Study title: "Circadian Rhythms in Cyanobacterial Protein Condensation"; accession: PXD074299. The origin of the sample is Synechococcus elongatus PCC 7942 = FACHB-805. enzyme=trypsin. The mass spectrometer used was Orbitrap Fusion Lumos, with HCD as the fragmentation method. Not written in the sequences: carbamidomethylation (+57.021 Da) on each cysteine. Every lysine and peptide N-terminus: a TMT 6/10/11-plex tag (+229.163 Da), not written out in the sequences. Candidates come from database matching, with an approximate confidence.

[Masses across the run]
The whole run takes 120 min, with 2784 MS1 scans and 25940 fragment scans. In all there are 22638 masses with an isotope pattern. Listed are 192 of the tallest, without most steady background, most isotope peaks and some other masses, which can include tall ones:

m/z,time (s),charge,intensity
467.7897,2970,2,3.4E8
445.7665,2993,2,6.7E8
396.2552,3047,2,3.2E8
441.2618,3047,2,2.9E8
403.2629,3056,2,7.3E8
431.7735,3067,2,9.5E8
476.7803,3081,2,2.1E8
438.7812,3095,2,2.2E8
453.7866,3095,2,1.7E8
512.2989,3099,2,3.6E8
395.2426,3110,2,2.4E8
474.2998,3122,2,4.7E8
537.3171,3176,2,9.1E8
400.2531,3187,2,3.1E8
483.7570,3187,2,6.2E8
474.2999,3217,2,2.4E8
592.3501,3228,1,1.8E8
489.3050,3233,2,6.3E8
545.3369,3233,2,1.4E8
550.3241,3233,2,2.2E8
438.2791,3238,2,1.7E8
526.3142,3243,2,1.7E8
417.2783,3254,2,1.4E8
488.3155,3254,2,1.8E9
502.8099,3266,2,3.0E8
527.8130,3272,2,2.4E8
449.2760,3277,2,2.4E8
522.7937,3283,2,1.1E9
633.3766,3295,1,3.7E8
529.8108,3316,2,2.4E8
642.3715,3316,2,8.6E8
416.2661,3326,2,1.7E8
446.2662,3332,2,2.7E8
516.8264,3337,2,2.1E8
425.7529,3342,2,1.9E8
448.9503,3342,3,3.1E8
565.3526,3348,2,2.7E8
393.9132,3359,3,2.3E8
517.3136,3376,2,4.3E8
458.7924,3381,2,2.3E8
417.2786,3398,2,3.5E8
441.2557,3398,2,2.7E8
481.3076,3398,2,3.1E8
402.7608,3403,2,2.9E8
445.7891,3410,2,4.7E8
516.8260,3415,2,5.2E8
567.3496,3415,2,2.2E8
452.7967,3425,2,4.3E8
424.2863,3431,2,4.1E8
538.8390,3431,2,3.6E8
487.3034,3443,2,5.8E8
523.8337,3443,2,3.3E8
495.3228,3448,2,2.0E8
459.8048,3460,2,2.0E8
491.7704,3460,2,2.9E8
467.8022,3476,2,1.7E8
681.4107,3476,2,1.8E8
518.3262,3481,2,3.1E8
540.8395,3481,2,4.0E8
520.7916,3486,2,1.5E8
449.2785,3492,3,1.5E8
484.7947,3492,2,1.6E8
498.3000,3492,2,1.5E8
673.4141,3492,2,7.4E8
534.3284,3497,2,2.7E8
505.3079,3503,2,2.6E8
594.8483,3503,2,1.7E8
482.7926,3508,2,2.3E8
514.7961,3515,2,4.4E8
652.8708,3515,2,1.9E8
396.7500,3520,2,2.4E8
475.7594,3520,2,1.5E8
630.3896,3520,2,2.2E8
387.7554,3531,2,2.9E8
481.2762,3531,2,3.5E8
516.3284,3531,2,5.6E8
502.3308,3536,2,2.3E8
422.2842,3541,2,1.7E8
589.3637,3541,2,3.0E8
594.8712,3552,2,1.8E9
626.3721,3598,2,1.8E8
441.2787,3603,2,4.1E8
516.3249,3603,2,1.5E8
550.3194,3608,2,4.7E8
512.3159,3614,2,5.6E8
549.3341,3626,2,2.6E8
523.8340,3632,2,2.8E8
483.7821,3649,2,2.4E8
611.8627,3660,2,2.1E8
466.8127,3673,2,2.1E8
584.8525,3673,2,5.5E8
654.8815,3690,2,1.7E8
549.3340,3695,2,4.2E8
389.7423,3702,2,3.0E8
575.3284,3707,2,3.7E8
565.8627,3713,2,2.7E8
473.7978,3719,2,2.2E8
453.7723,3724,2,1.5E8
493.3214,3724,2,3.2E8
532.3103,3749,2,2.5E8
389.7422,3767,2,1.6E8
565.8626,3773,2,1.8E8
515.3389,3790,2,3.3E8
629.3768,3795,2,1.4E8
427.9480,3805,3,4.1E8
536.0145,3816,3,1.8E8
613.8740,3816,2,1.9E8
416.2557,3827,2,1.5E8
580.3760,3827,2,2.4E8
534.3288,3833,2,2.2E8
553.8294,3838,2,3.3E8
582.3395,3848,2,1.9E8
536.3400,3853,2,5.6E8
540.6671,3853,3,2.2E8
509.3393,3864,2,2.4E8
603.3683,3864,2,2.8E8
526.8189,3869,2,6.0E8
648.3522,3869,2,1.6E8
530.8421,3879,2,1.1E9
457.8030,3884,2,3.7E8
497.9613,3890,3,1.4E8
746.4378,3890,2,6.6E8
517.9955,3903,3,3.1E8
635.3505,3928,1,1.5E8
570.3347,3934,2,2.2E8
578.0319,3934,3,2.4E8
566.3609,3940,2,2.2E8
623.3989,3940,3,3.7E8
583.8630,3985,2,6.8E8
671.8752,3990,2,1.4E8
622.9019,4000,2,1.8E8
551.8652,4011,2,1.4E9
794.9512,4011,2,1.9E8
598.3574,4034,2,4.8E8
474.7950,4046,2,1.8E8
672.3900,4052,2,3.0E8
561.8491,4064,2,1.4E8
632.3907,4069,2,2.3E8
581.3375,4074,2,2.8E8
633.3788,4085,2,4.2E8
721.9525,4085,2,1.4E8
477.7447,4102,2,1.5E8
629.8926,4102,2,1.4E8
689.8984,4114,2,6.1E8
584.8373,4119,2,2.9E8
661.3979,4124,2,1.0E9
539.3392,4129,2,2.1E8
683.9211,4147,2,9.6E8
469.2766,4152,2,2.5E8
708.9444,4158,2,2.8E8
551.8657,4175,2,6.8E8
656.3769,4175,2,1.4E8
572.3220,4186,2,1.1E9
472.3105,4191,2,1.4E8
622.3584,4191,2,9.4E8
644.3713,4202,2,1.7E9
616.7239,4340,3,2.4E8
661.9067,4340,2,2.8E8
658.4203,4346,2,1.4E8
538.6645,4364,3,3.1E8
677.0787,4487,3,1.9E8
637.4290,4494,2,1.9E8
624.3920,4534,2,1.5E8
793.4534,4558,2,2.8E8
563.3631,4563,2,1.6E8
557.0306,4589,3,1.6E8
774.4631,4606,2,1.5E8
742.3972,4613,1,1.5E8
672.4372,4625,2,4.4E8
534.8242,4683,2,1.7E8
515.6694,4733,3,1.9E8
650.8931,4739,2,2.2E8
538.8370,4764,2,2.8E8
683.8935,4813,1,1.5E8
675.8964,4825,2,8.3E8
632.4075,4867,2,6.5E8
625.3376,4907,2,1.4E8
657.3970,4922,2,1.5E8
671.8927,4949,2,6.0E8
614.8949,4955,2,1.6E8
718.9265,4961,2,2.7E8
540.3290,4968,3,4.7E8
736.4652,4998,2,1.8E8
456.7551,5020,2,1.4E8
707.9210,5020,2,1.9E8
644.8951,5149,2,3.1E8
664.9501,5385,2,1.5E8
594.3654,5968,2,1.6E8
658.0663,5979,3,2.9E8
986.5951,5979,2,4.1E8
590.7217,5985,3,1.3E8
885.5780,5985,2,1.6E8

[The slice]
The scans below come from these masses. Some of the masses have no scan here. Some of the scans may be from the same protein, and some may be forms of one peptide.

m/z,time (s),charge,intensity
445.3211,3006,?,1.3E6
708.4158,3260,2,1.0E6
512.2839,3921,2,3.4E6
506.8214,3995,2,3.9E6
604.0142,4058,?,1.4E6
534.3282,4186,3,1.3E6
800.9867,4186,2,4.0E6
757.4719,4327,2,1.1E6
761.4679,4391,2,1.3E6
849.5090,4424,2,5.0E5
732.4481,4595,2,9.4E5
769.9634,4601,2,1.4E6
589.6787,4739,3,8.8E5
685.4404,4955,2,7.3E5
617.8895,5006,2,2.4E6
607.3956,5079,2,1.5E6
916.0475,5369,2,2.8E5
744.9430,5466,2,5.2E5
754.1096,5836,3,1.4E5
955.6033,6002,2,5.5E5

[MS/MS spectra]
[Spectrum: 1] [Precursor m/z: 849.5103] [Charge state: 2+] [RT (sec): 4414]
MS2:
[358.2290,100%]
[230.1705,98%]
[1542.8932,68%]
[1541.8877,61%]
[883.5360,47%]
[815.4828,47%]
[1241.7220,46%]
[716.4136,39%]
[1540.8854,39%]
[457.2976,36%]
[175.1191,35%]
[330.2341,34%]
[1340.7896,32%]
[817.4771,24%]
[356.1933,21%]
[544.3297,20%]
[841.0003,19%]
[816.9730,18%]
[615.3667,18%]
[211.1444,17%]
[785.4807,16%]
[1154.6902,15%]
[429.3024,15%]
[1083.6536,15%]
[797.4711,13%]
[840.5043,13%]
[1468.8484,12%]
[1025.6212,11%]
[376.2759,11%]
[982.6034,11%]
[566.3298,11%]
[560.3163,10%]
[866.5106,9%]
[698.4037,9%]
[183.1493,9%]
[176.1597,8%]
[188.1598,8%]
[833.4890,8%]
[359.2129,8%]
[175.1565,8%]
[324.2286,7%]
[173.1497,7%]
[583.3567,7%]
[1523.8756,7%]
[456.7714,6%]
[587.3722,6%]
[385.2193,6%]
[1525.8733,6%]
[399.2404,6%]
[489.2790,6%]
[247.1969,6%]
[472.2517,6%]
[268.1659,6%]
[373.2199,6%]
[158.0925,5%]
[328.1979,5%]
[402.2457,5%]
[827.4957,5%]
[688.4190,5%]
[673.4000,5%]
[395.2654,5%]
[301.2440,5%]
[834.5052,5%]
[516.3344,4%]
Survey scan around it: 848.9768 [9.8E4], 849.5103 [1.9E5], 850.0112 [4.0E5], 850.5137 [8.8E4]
Fragment annotation:
  175.1191 y1
  402.2457 y4
  489.2790 y5
  560.3163 y6
  673.4000 y7
  883.5360 y9
  982.6034 y10
  1083.6536 y11
  1154.6902 y12
  1241.7220 y13
  1340.7896 y14
  358.2290 b1
  457.2976 b2
  544.3297 b3
  615.3667 b4
  716.4136 b5
  815.4828 b6
  1025.6212 b8
  158.0925 y1-NH3
  328.1979 y3-NH3
  385.2193 y4-NH3
  472.2517 y5-NH3
  866.5106 y9-NH3
  698.4037 b5-H2O
  797.4711 b6-H2O
  330.2341 a1
  429.3024 a2
  516.3344 a3
  587.3722 a4
  688.4190 a5
  840.5043 prec-H2O 2+
  841.0003 prec-NH3 2+
  183.1493 internal PL-CO
  211.1444 internal PL
  324.2286 internal PLI
  395.2654 internal PLIA
  230.1705 intact tag
Candidates:
1. QVSATVPLIASGGIR 99%

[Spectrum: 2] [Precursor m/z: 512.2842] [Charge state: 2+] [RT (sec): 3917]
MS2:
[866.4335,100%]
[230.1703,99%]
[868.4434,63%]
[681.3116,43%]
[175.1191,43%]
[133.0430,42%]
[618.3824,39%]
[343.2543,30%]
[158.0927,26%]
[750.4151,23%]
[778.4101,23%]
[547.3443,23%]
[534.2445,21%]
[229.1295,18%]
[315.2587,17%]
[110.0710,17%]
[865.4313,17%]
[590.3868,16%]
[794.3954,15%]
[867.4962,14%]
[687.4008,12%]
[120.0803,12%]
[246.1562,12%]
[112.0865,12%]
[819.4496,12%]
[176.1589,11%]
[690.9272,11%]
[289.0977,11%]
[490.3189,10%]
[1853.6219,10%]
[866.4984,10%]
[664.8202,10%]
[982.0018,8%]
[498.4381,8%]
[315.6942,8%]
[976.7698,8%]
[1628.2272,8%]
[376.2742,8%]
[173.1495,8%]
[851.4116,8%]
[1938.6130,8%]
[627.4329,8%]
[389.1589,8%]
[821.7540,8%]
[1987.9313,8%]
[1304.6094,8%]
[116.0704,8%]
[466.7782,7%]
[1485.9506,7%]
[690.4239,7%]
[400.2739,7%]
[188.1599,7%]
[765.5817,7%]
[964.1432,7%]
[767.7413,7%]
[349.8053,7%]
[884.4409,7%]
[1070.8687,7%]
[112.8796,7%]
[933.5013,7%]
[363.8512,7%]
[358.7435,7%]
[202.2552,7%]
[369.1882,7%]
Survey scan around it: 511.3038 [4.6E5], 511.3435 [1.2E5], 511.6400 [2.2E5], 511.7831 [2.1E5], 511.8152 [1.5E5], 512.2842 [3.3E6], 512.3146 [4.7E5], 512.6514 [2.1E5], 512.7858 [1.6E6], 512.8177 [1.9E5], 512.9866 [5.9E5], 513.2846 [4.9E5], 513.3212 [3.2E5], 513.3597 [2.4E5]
Fragment annotation:
  175.1191 y1
  246.1562 y2
  534.2445 y5
  681.3116 y6
  343.2543 b1
  490.3189 b2
  547.3443 b3
  618.3824 b4
  778.4101 b5
  158.0927 y1-NH3
  229.1295 y2-NH3
  389.1589 y3-NH3
  315.2587 a1
  590.3868 a4
  750.4151 a5
  289.0977 internal GAC
  112.0865 imm R-NH3
  120.0803 imm F
  133.0430 imm C(cam)
  230.1703 intact tag
Candidates:
1. LFGACAR 99%

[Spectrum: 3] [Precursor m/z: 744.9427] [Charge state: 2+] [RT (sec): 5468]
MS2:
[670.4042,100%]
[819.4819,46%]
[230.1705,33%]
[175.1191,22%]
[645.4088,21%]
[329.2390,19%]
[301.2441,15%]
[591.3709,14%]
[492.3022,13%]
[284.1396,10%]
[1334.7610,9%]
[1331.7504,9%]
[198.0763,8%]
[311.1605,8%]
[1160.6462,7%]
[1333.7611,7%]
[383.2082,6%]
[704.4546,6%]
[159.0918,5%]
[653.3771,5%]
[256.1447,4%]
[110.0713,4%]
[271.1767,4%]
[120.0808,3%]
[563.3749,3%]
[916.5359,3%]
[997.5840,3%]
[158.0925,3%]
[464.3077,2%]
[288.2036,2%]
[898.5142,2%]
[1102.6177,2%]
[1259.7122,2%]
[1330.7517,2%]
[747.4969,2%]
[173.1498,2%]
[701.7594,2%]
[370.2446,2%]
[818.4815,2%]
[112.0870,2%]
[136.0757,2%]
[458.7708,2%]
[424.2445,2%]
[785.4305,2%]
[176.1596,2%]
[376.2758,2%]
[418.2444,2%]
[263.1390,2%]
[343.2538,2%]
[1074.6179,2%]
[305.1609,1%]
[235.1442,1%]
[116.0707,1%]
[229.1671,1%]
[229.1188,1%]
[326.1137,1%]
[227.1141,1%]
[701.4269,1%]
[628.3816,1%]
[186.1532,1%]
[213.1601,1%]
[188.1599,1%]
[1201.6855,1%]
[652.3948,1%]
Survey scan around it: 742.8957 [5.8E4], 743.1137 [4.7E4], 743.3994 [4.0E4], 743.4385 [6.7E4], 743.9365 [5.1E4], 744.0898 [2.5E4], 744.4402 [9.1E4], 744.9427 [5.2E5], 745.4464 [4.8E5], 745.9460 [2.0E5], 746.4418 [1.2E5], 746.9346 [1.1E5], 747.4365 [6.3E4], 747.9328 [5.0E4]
Fragment annotation:
  175.1191 y1
  288.2036 y2
  670.4042 y5
  785.4305 y6
  898.5142 y7
  997.5840 y8
  1160.6462 y9
  329.2390 b1
  492.3022 b2
  591.3709 b3
  704.4546 b4
  819.4819 b5
  916.5359 b6
  1102.6177 b7
  1201.6855 b8
  158.0925 y1-NH3
  271.1767 y2-NH3
  370.2446 y3-NH3
  653.3771 y5-NH3
  301.2441 a1
  464.3077 a2
  563.3749 a3
  1074.6179 a7
  213.1601 internal VI
  229.1188 internal ID
  235.1442 internal YV-CO
  256.1447 internal PW-CO
  263.1390 internal YV
  284.1396 internal PW
  383.2082 internal PWV
  112.0870 imm R-NH3
  136.0757 imm Y
  159.0918 imm W
  230.1705 intact tag
Candidates:
1. VYVIDPWVLR 99%

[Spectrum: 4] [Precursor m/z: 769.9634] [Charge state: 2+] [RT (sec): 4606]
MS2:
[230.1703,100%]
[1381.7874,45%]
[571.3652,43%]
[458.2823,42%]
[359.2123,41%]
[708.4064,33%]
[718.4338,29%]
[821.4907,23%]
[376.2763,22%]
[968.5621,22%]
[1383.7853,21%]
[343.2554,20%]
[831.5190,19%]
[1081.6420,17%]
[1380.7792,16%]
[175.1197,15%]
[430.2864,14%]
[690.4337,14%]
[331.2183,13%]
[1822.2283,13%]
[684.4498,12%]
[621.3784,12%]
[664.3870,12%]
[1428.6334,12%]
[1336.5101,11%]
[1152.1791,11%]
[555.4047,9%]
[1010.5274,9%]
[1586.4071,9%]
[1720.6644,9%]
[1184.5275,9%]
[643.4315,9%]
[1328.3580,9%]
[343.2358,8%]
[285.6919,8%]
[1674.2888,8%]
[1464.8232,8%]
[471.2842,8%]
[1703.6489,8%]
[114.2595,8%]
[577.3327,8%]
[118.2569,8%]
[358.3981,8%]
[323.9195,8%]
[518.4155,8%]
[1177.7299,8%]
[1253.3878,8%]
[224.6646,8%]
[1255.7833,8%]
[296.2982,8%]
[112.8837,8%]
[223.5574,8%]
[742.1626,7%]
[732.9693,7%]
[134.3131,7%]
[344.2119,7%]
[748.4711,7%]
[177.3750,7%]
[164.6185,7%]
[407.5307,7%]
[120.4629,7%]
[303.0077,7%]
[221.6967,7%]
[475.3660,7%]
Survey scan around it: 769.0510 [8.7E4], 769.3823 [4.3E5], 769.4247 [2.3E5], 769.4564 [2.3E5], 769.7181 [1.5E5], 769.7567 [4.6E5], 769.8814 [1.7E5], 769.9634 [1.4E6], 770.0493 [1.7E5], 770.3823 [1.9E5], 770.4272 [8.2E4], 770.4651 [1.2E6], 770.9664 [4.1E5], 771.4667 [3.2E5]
Fragment annotation:
  376.2763 y1
  621.3784 y4
  708.4064 y5
  821.4907 y6
  968.5621 y7
  1081.6420 y8
  359.2123 b1
  458.2823 b2
  571.3652 b3
  718.4338 b4
  831.5190 b5
  331.2183 a1
  430.2864 a2
  690.4337 a4
  230.1703 intact tag
Candidates:
1. EVLFLSGSTK 99%

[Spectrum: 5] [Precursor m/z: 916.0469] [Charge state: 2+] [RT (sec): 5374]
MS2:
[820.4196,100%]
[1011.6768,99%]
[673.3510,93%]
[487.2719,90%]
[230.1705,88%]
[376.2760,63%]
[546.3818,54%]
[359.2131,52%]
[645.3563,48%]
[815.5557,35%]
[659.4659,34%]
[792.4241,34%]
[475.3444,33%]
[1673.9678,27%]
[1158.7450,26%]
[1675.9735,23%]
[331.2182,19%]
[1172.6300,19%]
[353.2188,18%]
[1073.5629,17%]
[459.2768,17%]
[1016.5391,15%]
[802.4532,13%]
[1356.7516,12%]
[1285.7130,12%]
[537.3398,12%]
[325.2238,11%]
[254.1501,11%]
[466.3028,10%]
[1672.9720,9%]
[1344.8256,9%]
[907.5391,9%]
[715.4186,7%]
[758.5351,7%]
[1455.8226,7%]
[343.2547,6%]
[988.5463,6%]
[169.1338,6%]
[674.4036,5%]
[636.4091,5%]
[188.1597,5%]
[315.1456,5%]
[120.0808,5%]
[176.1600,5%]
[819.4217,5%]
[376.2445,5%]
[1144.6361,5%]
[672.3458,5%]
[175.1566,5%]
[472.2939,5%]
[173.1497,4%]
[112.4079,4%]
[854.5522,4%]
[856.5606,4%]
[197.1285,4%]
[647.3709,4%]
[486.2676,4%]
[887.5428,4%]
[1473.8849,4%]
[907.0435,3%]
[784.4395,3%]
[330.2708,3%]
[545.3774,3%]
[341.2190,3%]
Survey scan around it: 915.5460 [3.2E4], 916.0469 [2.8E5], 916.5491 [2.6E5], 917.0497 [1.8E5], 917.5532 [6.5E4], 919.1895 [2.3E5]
Fragment annotation:
  376.2760 y1
  475.3444 y2
  546.3818 y3
  659.4659 y4
  758.5351 y5
  815.5557 y6
  1011.6768 y8
  1158.7450 y9
  1344.8256 y10
  359.2131 b1
  487.2719 b2
  673.3510 b3
  820.4196 b4
  1016.5391 b6
  1073.5629 b7
  1172.6300 b8
  1285.7130 b9
  1356.7516 b10
  1455.8226 b11
  331.2182 a1
  459.2768 a2
  645.3563 a3
  792.4241 a4
  988.5463 a6
  1144.6361 a8
  907.0435 prec-H2O 2+
  907.5391 prec-NH3 2+
  169.1338 internal PV-CO
  197.1285 internal PV
  254.1501 internal PVG
  315.1456 internal QW
  341.2190 internal GVIA
  353.2188 internal PVGV
  466.3028 internal PVGVI
  537.3398 internal PVGVIA
  120.0808 imm F
  230.1705 intact tag
Candidates:
1. EQWFPVGVIAVK 99%

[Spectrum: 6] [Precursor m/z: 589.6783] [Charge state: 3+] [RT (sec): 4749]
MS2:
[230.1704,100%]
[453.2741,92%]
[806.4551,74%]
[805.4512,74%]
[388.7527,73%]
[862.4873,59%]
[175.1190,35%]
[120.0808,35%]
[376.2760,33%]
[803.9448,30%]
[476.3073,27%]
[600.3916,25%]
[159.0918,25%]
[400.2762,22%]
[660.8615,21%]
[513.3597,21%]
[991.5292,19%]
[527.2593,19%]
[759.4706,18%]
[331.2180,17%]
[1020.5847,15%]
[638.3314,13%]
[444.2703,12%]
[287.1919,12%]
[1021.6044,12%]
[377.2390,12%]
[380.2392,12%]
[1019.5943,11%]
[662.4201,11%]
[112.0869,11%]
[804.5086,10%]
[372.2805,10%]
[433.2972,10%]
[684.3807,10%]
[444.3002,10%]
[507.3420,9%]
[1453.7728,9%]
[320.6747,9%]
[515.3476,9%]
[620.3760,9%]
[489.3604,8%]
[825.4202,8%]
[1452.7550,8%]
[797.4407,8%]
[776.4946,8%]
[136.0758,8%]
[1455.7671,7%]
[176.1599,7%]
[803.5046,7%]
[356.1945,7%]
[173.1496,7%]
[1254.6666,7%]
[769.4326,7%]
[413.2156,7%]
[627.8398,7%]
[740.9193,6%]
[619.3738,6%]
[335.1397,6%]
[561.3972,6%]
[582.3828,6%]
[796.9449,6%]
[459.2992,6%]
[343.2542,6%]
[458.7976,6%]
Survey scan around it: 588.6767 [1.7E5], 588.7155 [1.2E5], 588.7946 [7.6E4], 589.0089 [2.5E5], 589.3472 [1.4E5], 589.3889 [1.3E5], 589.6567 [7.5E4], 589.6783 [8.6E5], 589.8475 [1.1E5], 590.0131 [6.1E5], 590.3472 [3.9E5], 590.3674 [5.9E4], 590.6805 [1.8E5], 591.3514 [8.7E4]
Fragment annotation:
  175.1190 y1
  776.4946 y4
  388.7527 y4 2+
  453.2741 y5 2+
  1254.6666 y8
  627.8398 y8 2+
  684.3807 y9 2+
  740.9193 y10 2+
  287.1919 b1
  400.2762 b2
  513.3597 b3
  600.3916 b4
  862.4873 b6
  991.5292 b7
  515.3476 y2-NH3
  662.4201 y3-NH3
  759.4706 y4-NH3
  380.2392 y4-NH3 2+
  444.2703 y5-H2O 2+
  582.3828 b4-H2O
  372.2805 a2
  112.0869 imm R-NH3
  120.0808 imm F
  230.1704 intact tag
Candidates:
1. GLLSFDEPFKR 99%

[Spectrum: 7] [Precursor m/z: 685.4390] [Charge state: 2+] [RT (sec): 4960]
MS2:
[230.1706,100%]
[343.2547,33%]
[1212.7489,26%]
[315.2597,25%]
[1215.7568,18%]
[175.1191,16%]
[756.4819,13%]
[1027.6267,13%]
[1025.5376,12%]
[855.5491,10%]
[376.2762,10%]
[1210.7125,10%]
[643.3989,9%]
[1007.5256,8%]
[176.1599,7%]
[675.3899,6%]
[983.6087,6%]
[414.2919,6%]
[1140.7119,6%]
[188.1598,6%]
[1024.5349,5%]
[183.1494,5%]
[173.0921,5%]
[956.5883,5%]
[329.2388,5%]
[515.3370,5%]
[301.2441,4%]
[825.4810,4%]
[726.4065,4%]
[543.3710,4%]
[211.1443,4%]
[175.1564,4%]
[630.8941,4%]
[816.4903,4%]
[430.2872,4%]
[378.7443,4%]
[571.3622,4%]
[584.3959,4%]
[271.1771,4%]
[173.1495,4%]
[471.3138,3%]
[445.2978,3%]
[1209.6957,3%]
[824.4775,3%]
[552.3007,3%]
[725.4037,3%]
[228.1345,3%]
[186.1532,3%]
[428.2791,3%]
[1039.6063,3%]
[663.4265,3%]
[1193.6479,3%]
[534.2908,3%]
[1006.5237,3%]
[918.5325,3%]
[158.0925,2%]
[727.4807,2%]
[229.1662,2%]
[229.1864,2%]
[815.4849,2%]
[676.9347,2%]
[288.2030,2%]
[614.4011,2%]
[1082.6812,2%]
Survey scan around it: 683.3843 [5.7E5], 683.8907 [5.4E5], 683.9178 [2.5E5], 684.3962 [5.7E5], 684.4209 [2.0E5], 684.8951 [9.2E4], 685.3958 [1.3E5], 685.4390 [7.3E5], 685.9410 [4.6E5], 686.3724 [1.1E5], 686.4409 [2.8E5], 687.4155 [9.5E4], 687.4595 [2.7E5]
Fragment annotation:
  175.1191 y1
  288.2030 y2
  614.4011 y5
  727.4807 y6
  428.2791 y7 2+
  956.5883 y8
  1027.6267 y9
  343.2547 b1
  414.2919 b2
  515.3370 b3
  643.3989 b4
  756.4819 b5
  855.5491 b6
  983.6087 b7
  1082.6812 b8
  158.0925 y1-NH3
  271.1771 y2-NH3
  315.2597 a1
  230.1706 intact tag
Candidates:
1. LATQLVQVLR 99%

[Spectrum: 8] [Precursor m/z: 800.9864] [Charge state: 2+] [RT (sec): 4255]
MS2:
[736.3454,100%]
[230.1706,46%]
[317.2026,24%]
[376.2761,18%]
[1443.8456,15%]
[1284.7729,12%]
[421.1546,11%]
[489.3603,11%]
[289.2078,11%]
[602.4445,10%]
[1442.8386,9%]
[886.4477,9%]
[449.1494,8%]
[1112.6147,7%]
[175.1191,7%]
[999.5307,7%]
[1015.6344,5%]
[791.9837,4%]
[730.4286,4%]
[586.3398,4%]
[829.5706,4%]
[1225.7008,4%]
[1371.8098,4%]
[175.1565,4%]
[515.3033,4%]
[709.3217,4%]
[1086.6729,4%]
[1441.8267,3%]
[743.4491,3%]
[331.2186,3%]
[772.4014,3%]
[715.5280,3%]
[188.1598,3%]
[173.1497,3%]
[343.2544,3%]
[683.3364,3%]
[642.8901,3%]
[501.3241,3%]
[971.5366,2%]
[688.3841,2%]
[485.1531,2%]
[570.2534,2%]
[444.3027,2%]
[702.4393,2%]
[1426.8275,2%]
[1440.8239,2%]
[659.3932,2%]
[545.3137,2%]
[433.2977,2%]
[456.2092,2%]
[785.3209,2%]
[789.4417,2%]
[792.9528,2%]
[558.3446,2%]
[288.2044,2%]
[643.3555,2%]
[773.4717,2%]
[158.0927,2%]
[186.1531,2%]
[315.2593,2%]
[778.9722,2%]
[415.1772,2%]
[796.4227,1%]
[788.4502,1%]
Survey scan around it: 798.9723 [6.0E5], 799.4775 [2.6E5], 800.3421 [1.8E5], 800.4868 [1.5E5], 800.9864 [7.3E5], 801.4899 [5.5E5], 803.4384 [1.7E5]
Fragment annotation:
  376.2761 y1
  489.3603 y2
  602.4445 y3
  715.5280 y4
  829.5706 y5
  1015.6344 y7
  1086.6729 y8
  1284.7729 y10
  642.8901 y10 2+
  317.2026 b1
  515.3033 b3
  586.3398 b4
  643.3555 b5
  772.4014 b6
  886.4477 b7
  999.5307 b8
  1112.6147 b9
  1225.7008 b10
  289.2078 a1
  558.3446 a4
  971.5366 a8
  791.9837 prec-H2O 2+
  456.2092 internal PTAGE
  570.2534 internal PTAGEN
  230.1706 intact tag
Candidates:
1. SPTAGENILLK 99%

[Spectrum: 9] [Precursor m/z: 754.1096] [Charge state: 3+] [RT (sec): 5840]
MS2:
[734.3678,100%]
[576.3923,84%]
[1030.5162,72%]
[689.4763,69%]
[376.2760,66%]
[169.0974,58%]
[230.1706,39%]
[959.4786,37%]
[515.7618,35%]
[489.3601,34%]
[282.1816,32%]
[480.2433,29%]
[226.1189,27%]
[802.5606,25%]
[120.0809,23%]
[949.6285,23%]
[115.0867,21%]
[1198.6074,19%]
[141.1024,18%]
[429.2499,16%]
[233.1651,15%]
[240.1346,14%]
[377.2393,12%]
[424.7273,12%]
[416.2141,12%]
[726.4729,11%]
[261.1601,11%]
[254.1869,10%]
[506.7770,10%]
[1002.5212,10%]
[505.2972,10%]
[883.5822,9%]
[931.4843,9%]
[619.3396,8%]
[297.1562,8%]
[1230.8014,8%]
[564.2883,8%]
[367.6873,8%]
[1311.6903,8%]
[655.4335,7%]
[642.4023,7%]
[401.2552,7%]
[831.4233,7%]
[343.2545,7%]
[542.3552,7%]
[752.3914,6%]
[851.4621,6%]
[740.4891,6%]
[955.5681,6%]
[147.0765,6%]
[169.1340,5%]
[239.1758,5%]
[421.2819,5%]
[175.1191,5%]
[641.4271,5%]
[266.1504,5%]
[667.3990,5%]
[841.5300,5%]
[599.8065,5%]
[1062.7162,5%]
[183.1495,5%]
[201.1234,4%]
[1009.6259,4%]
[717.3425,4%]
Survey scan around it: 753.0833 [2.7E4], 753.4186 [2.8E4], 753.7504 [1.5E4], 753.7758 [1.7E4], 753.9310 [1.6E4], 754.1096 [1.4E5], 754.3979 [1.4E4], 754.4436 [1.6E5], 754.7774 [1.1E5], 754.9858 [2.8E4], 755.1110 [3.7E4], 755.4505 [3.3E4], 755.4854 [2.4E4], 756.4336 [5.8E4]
Fragment annotation:
  376.2760 y1
  489.3601 y2
  576.3923 y3
  689.4763 y4
  802.5606 y5
  949.6285 y6
  1062.7162 y7
  1230.8014 y9
  377.2393 b1
  505.2972 b2
  619.3396 b3
  734.3678 b4
  831.4233 b5
  959.4786 b6
  1030.5162 b7
  1198.6074 b9
  1311.6903 b10
  717.3425 b4-NH3
  931.4843 a6
  1002.5212 a7
  141.1024 internal AP-CO
  169.0974 internal AP
  201.1234 internal LS
  226.1189 internal PQ
  233.1651 internal IF-CO
  240.1346 internal APA
  261.1601 internal IF
  282.1816 internal PAI
  297.1562 internal PQA
  429.2499 internal PAIF
  120.0809 imm F
  230.1706 intact tag
Candidates:
1. FQNDPQAPAIFILSLK 99%

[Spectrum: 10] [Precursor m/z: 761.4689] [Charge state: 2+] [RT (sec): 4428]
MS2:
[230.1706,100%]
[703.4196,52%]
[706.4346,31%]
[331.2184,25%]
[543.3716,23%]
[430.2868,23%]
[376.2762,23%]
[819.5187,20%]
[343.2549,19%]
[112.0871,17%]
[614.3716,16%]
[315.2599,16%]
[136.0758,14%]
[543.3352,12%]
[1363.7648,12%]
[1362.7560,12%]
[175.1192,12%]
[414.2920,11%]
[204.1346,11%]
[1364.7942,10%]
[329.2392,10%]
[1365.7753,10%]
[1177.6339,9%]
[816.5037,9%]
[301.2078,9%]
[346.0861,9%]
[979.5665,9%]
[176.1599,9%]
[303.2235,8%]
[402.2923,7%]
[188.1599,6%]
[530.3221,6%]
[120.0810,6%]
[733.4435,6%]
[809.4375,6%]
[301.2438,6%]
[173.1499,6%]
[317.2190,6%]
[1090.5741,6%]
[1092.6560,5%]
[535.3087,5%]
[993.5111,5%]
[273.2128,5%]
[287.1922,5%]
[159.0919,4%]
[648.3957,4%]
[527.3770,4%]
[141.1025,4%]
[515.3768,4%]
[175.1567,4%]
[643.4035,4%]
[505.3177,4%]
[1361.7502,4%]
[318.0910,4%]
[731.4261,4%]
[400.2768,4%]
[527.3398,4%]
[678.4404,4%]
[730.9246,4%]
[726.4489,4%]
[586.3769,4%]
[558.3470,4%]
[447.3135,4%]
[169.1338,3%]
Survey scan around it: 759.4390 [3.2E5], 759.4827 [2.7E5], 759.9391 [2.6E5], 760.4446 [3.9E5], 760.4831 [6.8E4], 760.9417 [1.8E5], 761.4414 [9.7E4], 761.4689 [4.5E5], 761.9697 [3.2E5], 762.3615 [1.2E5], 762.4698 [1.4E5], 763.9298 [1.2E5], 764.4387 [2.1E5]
Fragment annotation:
  376.2762 y1
  505.3177 y2
  703.4196 y4
  816.5037 y5
  979.5665 y6
  1092.6560 y7
  331.2184 b1
  430.2868 b2
  543.3716 b3
  706.4346 b4
  819.5187 b5
  303.2235 a1
  402.2923 a2
  515.3768 a3
  678.4404 a4
  136.0758 imm Y
  230.1706 intact tag
Candidates:
1. TVIYIPTEK 99%

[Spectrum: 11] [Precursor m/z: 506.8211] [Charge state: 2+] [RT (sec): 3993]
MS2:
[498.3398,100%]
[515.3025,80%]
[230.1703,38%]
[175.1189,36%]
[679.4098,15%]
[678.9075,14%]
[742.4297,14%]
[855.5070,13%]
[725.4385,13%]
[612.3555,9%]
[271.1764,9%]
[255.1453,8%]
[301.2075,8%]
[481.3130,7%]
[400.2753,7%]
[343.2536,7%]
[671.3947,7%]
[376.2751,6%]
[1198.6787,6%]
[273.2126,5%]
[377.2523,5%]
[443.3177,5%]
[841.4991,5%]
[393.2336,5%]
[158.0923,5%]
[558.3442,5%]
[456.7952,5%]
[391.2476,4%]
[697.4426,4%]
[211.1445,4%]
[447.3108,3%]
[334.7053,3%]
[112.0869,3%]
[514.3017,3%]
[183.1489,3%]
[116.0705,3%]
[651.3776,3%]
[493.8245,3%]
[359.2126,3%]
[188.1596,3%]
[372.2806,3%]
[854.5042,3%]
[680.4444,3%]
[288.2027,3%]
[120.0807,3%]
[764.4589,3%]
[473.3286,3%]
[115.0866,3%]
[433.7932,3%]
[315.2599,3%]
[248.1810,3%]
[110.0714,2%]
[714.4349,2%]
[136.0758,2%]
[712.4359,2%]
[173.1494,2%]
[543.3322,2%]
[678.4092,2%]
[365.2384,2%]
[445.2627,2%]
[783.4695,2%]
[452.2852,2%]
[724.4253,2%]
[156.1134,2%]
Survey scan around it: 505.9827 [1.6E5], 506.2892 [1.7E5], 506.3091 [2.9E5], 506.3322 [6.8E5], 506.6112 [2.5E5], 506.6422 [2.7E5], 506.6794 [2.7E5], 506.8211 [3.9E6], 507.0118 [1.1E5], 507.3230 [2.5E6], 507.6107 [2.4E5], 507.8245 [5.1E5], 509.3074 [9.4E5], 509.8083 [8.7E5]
Fragment annotation:
  175.1189 y1
  288.2027 y2
  498.3398 y4
  712.4359 y6
  301.2075 b1
  400.2753 b2
  515.3025 b3
  612.3555 b4
  725.4385 b5
  158.0923 y1-NH3
  271.1764 y2-NH3
  481.3130 y4-NH3
  273.2126 a1
  372.2806 a2
  697.4426 a5
  183.1489 internal PL-CO
  211.1445 internal PL
  112.0869 imm R-NH3
  230.1703 intact tag
Candidates:
1. AVDPLLR 99%

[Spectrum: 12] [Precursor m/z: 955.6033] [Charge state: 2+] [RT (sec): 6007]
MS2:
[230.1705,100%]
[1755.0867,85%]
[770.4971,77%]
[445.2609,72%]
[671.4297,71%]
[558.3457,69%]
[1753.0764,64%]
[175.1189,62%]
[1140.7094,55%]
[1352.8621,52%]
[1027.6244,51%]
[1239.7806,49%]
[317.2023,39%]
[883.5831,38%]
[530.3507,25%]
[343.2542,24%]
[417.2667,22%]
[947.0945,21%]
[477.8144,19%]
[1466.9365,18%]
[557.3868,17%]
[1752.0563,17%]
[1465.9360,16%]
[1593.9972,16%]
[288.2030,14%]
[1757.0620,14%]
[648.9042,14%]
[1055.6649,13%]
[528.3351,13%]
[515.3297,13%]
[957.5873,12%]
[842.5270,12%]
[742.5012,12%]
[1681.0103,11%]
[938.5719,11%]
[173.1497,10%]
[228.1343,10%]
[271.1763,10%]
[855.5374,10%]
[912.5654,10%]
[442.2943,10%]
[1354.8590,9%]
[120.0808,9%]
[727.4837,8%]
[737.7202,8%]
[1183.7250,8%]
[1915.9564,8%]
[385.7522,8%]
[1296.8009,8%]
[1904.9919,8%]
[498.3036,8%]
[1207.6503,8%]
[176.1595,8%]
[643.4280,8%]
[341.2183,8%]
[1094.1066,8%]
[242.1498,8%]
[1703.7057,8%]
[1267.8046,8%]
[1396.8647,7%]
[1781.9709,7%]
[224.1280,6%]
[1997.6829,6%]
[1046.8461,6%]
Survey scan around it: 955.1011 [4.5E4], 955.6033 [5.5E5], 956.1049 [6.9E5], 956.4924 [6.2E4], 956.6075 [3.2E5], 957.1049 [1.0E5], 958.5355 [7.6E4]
Compared with scan 7, the neutral mass is about 540.33 Da heavier. Shared peaks include that scan's y1, y2, y6 and y9. Shifted by that mass: scan 7's b1 to 883.5831 (b6 here), b3 to 1055.6649 (b8 here), b4 to 1183.7250 (b9 here), b5 to 1296.8009 (b10 here).
Fragment annotation:
  175.1189 y1
  288.2030 y2
  515.3297 y4
  727.4837 y6
  855.5374 y7
  1027.6244 y9
  1140.7094 y10
  1239.7806 y11
  1352.8621 y12
  1465.9360 y13
  1593.9972 y14
  317.2023 b1
  445.2609 b2
  558.3457 b3
  671.4297 b4
  770.4971 b5
  883.5831 b6
  1055.6649 b8
  1183.7250 b9
  1296.8009 b10
  271.1763 y2-NH3
  498.3036 y4-NH3
  938.5719 y8-H2O
  417.2667 a2
  530.3507 a3
  643.4280 a4
  742.5012 a5
  947.0945 prec-NH3 2+
  228.1343 internal VQ
  242.1498 internal QL
  341.2183 internal QLV
  230.1705 intact tag
  1466.9365 y13 iso1
Candidates:
1. SQLLVLATQLVQVLR 99%

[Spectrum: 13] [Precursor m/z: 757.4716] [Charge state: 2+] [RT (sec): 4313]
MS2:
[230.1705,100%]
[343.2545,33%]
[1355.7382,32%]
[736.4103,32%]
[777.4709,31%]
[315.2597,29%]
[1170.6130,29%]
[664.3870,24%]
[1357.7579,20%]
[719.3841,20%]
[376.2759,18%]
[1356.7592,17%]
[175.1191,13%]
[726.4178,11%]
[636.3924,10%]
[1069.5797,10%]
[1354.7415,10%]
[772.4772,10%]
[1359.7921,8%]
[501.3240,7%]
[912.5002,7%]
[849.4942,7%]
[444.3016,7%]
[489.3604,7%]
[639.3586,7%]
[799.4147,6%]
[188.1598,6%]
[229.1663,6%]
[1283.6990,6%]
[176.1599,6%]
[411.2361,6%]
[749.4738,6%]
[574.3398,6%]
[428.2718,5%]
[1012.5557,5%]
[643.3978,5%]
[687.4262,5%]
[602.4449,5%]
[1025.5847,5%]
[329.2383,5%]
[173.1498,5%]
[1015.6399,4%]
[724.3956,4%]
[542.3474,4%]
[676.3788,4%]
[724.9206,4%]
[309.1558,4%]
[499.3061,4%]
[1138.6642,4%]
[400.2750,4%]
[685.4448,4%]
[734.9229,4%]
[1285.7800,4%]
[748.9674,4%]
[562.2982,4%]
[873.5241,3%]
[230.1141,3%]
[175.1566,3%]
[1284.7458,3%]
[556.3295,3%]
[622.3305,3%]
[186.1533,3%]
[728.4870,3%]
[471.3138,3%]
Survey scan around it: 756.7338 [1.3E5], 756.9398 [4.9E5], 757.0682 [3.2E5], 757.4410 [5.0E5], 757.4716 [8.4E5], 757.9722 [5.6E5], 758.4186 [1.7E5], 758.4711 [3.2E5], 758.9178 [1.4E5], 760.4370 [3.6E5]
Relative to scan 8, this peptide measures about 87.03 Da lighter. Shared peaks include scan 8's y1, y2, y3 and y7. Moved by the same mass: scan 8's b3 to 428.2718 (b2 here), b4 to 499.3061 (b3 here), b5 to 556.3295 (b4 here), b7 to 799.4147 (b6 here), b8 to 912.5002 (b7 here).
Fragment annotation:
  376.2759 y1
  489.3604 y2
  602.4449 y3
  1015.6399 y7
  428.2718 b2
  499.3061 b3
  556.3295 b4
  799.4147 b6
  912.5002 b7
  1025.5847 b8
  1138.6642 b9
  400.2750 a2
  471.3138 a3
  230.1705 intact tag
Candidates:
1. PTAGENILLK 90%

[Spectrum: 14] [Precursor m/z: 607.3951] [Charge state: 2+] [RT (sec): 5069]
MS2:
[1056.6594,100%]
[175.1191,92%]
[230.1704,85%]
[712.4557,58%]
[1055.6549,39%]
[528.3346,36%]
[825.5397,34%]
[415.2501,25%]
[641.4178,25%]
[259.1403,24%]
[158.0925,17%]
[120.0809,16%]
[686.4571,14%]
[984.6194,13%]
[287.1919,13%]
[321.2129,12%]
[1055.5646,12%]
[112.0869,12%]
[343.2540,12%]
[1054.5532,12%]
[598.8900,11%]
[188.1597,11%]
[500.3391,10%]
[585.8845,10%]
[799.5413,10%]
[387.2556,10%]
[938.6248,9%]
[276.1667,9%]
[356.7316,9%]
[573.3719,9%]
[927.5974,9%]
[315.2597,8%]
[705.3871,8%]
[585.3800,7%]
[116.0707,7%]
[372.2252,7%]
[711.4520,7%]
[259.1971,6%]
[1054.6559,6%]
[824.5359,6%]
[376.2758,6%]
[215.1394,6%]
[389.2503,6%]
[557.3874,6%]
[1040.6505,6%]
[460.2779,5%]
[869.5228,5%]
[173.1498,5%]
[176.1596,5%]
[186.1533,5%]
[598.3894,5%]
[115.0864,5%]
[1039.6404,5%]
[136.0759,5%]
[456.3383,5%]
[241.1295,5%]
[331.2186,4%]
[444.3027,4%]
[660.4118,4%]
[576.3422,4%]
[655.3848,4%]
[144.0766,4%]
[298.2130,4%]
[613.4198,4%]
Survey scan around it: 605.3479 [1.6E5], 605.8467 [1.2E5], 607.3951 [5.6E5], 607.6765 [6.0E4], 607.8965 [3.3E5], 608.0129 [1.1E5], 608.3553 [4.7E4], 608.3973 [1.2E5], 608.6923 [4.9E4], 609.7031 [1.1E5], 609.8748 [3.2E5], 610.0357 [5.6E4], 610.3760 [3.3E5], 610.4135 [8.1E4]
Fragment annotation:
  175.1191 y1
  276.1667 y2
  389.2503 y3
  573.3719 y5
  686.4571 y6
  799.5413 y7
  927.5974 y8
  287.1919 b1
  415.2501 b2
  528.3346 b3
  641.4178 b4
  712.4557 b5
  825.5397 b6
  938.6248 b7
  158.0925 y1-NH3
  259.1403 y2-NH3
  372.2252 y3-NH3
  259.1971 a1
  387.2556 a2
  500.3391 a3
  613.4198 a4
  598.3894 prec-H2O 2+
  215.1394 internal LT
  298.2130 internal ILA
  112.0869 imm R-NH3
  230.1704 intact tag
Candidates:
1. GQILALLTR 99%

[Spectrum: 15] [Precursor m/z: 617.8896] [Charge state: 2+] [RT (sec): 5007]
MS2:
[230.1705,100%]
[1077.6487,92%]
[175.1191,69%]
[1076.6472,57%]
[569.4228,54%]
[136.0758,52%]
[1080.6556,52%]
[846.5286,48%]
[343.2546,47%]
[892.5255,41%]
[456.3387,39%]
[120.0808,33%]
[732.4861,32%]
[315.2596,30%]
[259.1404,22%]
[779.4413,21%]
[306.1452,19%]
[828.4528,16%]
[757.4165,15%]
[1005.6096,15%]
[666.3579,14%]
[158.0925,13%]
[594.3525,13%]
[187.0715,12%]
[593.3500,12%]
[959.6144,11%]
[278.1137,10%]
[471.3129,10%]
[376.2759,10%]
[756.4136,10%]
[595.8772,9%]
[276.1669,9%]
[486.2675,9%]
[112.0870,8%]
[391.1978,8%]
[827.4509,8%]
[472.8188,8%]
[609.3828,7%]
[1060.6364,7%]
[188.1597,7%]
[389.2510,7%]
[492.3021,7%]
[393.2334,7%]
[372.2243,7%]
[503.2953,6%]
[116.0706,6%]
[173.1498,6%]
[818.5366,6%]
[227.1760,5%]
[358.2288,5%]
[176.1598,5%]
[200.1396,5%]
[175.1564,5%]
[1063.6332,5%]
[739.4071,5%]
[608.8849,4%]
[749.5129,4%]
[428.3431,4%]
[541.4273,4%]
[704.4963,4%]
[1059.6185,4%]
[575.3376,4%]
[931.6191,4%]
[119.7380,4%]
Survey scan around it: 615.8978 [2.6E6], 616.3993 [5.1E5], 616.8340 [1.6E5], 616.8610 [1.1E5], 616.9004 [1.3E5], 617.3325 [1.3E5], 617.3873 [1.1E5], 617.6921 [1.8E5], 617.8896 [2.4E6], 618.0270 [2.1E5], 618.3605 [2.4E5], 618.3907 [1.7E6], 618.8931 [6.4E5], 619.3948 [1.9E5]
Fragment annotation:
  175.1191 y1
  276.1669 y2
  389.2510 y3
  503.2953 y4
  666.3579 y5
  779.4413 y6
  892.5255 y7
  343.2546 b1
  456.3387 b2
  569.4228 b3
  732.4861 b4
  846.5286 b5
  959.6144 b6
  158.0925 y1-NH3
  259.1404 y2-NH3
  372.2243 y3-NH3
  486.2675 y4-NH3
  315.2596 a1
  428.3431 a2
  541.4273 a3
  704.4963 a4
  818.5366 a5
  931.6191 a6
  608.8849 prec-H2O 2+
  609.3828 prec-NH3 2+
  227.1760 internal LL
  278.1137 internal YN
  391.1978 internal LYN
  112.0870 imm R-NH3
  136.0758 imm Y
  230.1705 intact tag
Candidates:
1. LLLYNLTR 99%

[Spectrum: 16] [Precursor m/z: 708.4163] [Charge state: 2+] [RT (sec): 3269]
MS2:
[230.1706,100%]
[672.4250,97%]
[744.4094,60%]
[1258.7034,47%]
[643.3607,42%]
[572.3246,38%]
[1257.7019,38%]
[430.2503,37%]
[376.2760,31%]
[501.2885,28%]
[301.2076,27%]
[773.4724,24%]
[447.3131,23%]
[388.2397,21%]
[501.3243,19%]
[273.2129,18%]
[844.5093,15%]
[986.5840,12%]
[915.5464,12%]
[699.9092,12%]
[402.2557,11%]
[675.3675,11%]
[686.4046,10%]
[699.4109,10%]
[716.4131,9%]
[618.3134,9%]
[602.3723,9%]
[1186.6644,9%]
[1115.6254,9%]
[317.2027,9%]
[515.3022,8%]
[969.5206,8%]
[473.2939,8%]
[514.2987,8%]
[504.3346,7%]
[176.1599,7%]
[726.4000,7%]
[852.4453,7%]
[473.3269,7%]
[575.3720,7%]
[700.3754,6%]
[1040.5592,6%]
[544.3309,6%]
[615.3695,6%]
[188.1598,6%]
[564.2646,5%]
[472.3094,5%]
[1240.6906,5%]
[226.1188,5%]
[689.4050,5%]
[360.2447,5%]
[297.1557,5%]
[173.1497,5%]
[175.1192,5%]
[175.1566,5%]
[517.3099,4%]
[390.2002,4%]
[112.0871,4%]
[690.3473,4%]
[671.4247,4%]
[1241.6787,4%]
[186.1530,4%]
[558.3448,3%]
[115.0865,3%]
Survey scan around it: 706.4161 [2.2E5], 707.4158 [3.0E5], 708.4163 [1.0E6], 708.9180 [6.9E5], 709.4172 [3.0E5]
Fragment annotation:
  376.2760 y1
  447.3131 y2
  575.3720 y3
  672.4250 y4
  773.4724 y5
  844.5093 y6
  915.5464 y7
  986.5840 y8
  1115.6254 y9
  301.2076 b1
  430.2503 b2
  501.2885 b3
  572.3246 b4
  643.3607 b5
  744.4094 b6
  969.5206 b8
  1040.5592 b9
  558.3448 y3-NH3
  726.4000 b6-H2O
  273.2129 a1
  402.2557 a2
  473.2939 a3
  544.3309 a4
  615.3695 a5
  716.4131 a6
  699.4109 prec-H2O 2+
  699.9092 prec-NH3 2+
  226.1188 internal PQ
  297.1557 internal PQA
  230.1706 intact tag
Candidates:
1. AEAAATPQAK 99%

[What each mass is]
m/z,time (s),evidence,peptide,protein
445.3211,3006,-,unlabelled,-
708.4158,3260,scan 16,AEAAATPQAK,psaF
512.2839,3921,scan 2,LFGACAR,"6-carboxy-5,6,7,8-tetrahydropterin synthase (Q8KPQ0)"
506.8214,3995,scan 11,AVDPLLR,fni
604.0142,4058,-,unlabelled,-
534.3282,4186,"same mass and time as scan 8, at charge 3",SPTAGENILLK,pstB
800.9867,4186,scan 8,SPTAGENILLK,pstB
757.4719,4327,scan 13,PTAGENILLK,pstB
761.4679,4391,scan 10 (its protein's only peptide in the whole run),TVIYIPTEK,Membrane protease subunit (Q31L98) (rests on one peptide)
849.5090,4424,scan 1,QVSATVPLIASGGIR,fni
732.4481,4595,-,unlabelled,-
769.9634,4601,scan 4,EVLFLSGSTK,DEAD/DEAH box helicase-like (Q31PW5)
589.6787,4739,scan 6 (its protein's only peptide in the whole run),GLLSFDEPFKR,leuS (rests on one peptide)
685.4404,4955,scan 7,LATQLVQVLR,"CheA signal transduction histidine kinases, no good domain identification (Q31P64)"
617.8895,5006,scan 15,LLLYNLTR,SbsA Ig-like domain-containing protein (Q31LU2)
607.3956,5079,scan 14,GQILALLTR,DEAD/DEAH box helicase-like (Q31PW5)
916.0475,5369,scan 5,EQWFPVGVIAVK,Uncharacterized protein (Q31NH5)
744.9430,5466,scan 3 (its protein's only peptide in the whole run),VYVIDPWVLR,Phage tail sheath protein (Q31Q90) (rests on one peptide)
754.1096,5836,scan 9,FQNDPQAPAIFILSLK,DEAD/DEAH box helicase-like (Q31PW5)
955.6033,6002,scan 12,SQLLVLATQLVQVLR,"CheA signal transduction histidine kinases, no good domain identification (Q31P64)"

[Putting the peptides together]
- Scans 1 and 11: 2 peptides of Isopentenyl-diphosphate delta-isomerase (fni, Q5N019). These scans cover residues 238-244 and 266-280 of its 348 residues.
- Scans 4, 9 and 14: 3 peptides of DEAD/DEAH box helicase-like (Synpcc7942_0874, Q31PW5). These scans cover residues 803-811, 880-889 and 900-915 of its 1019 residues.
- Scans 7 and 12: 2 peptides of CheA signal transduction histidine kinases, no good domain identification (Synpcc7942_1125, Q31P64). These scans cover residues 295-309 of its 311 residues.
- Scans 8 and 13: 2 peptides of Phosphate import ATP-binding protein PstB (pstB, Q31KE8). These scans cover residues 2-12 of its 264 residues.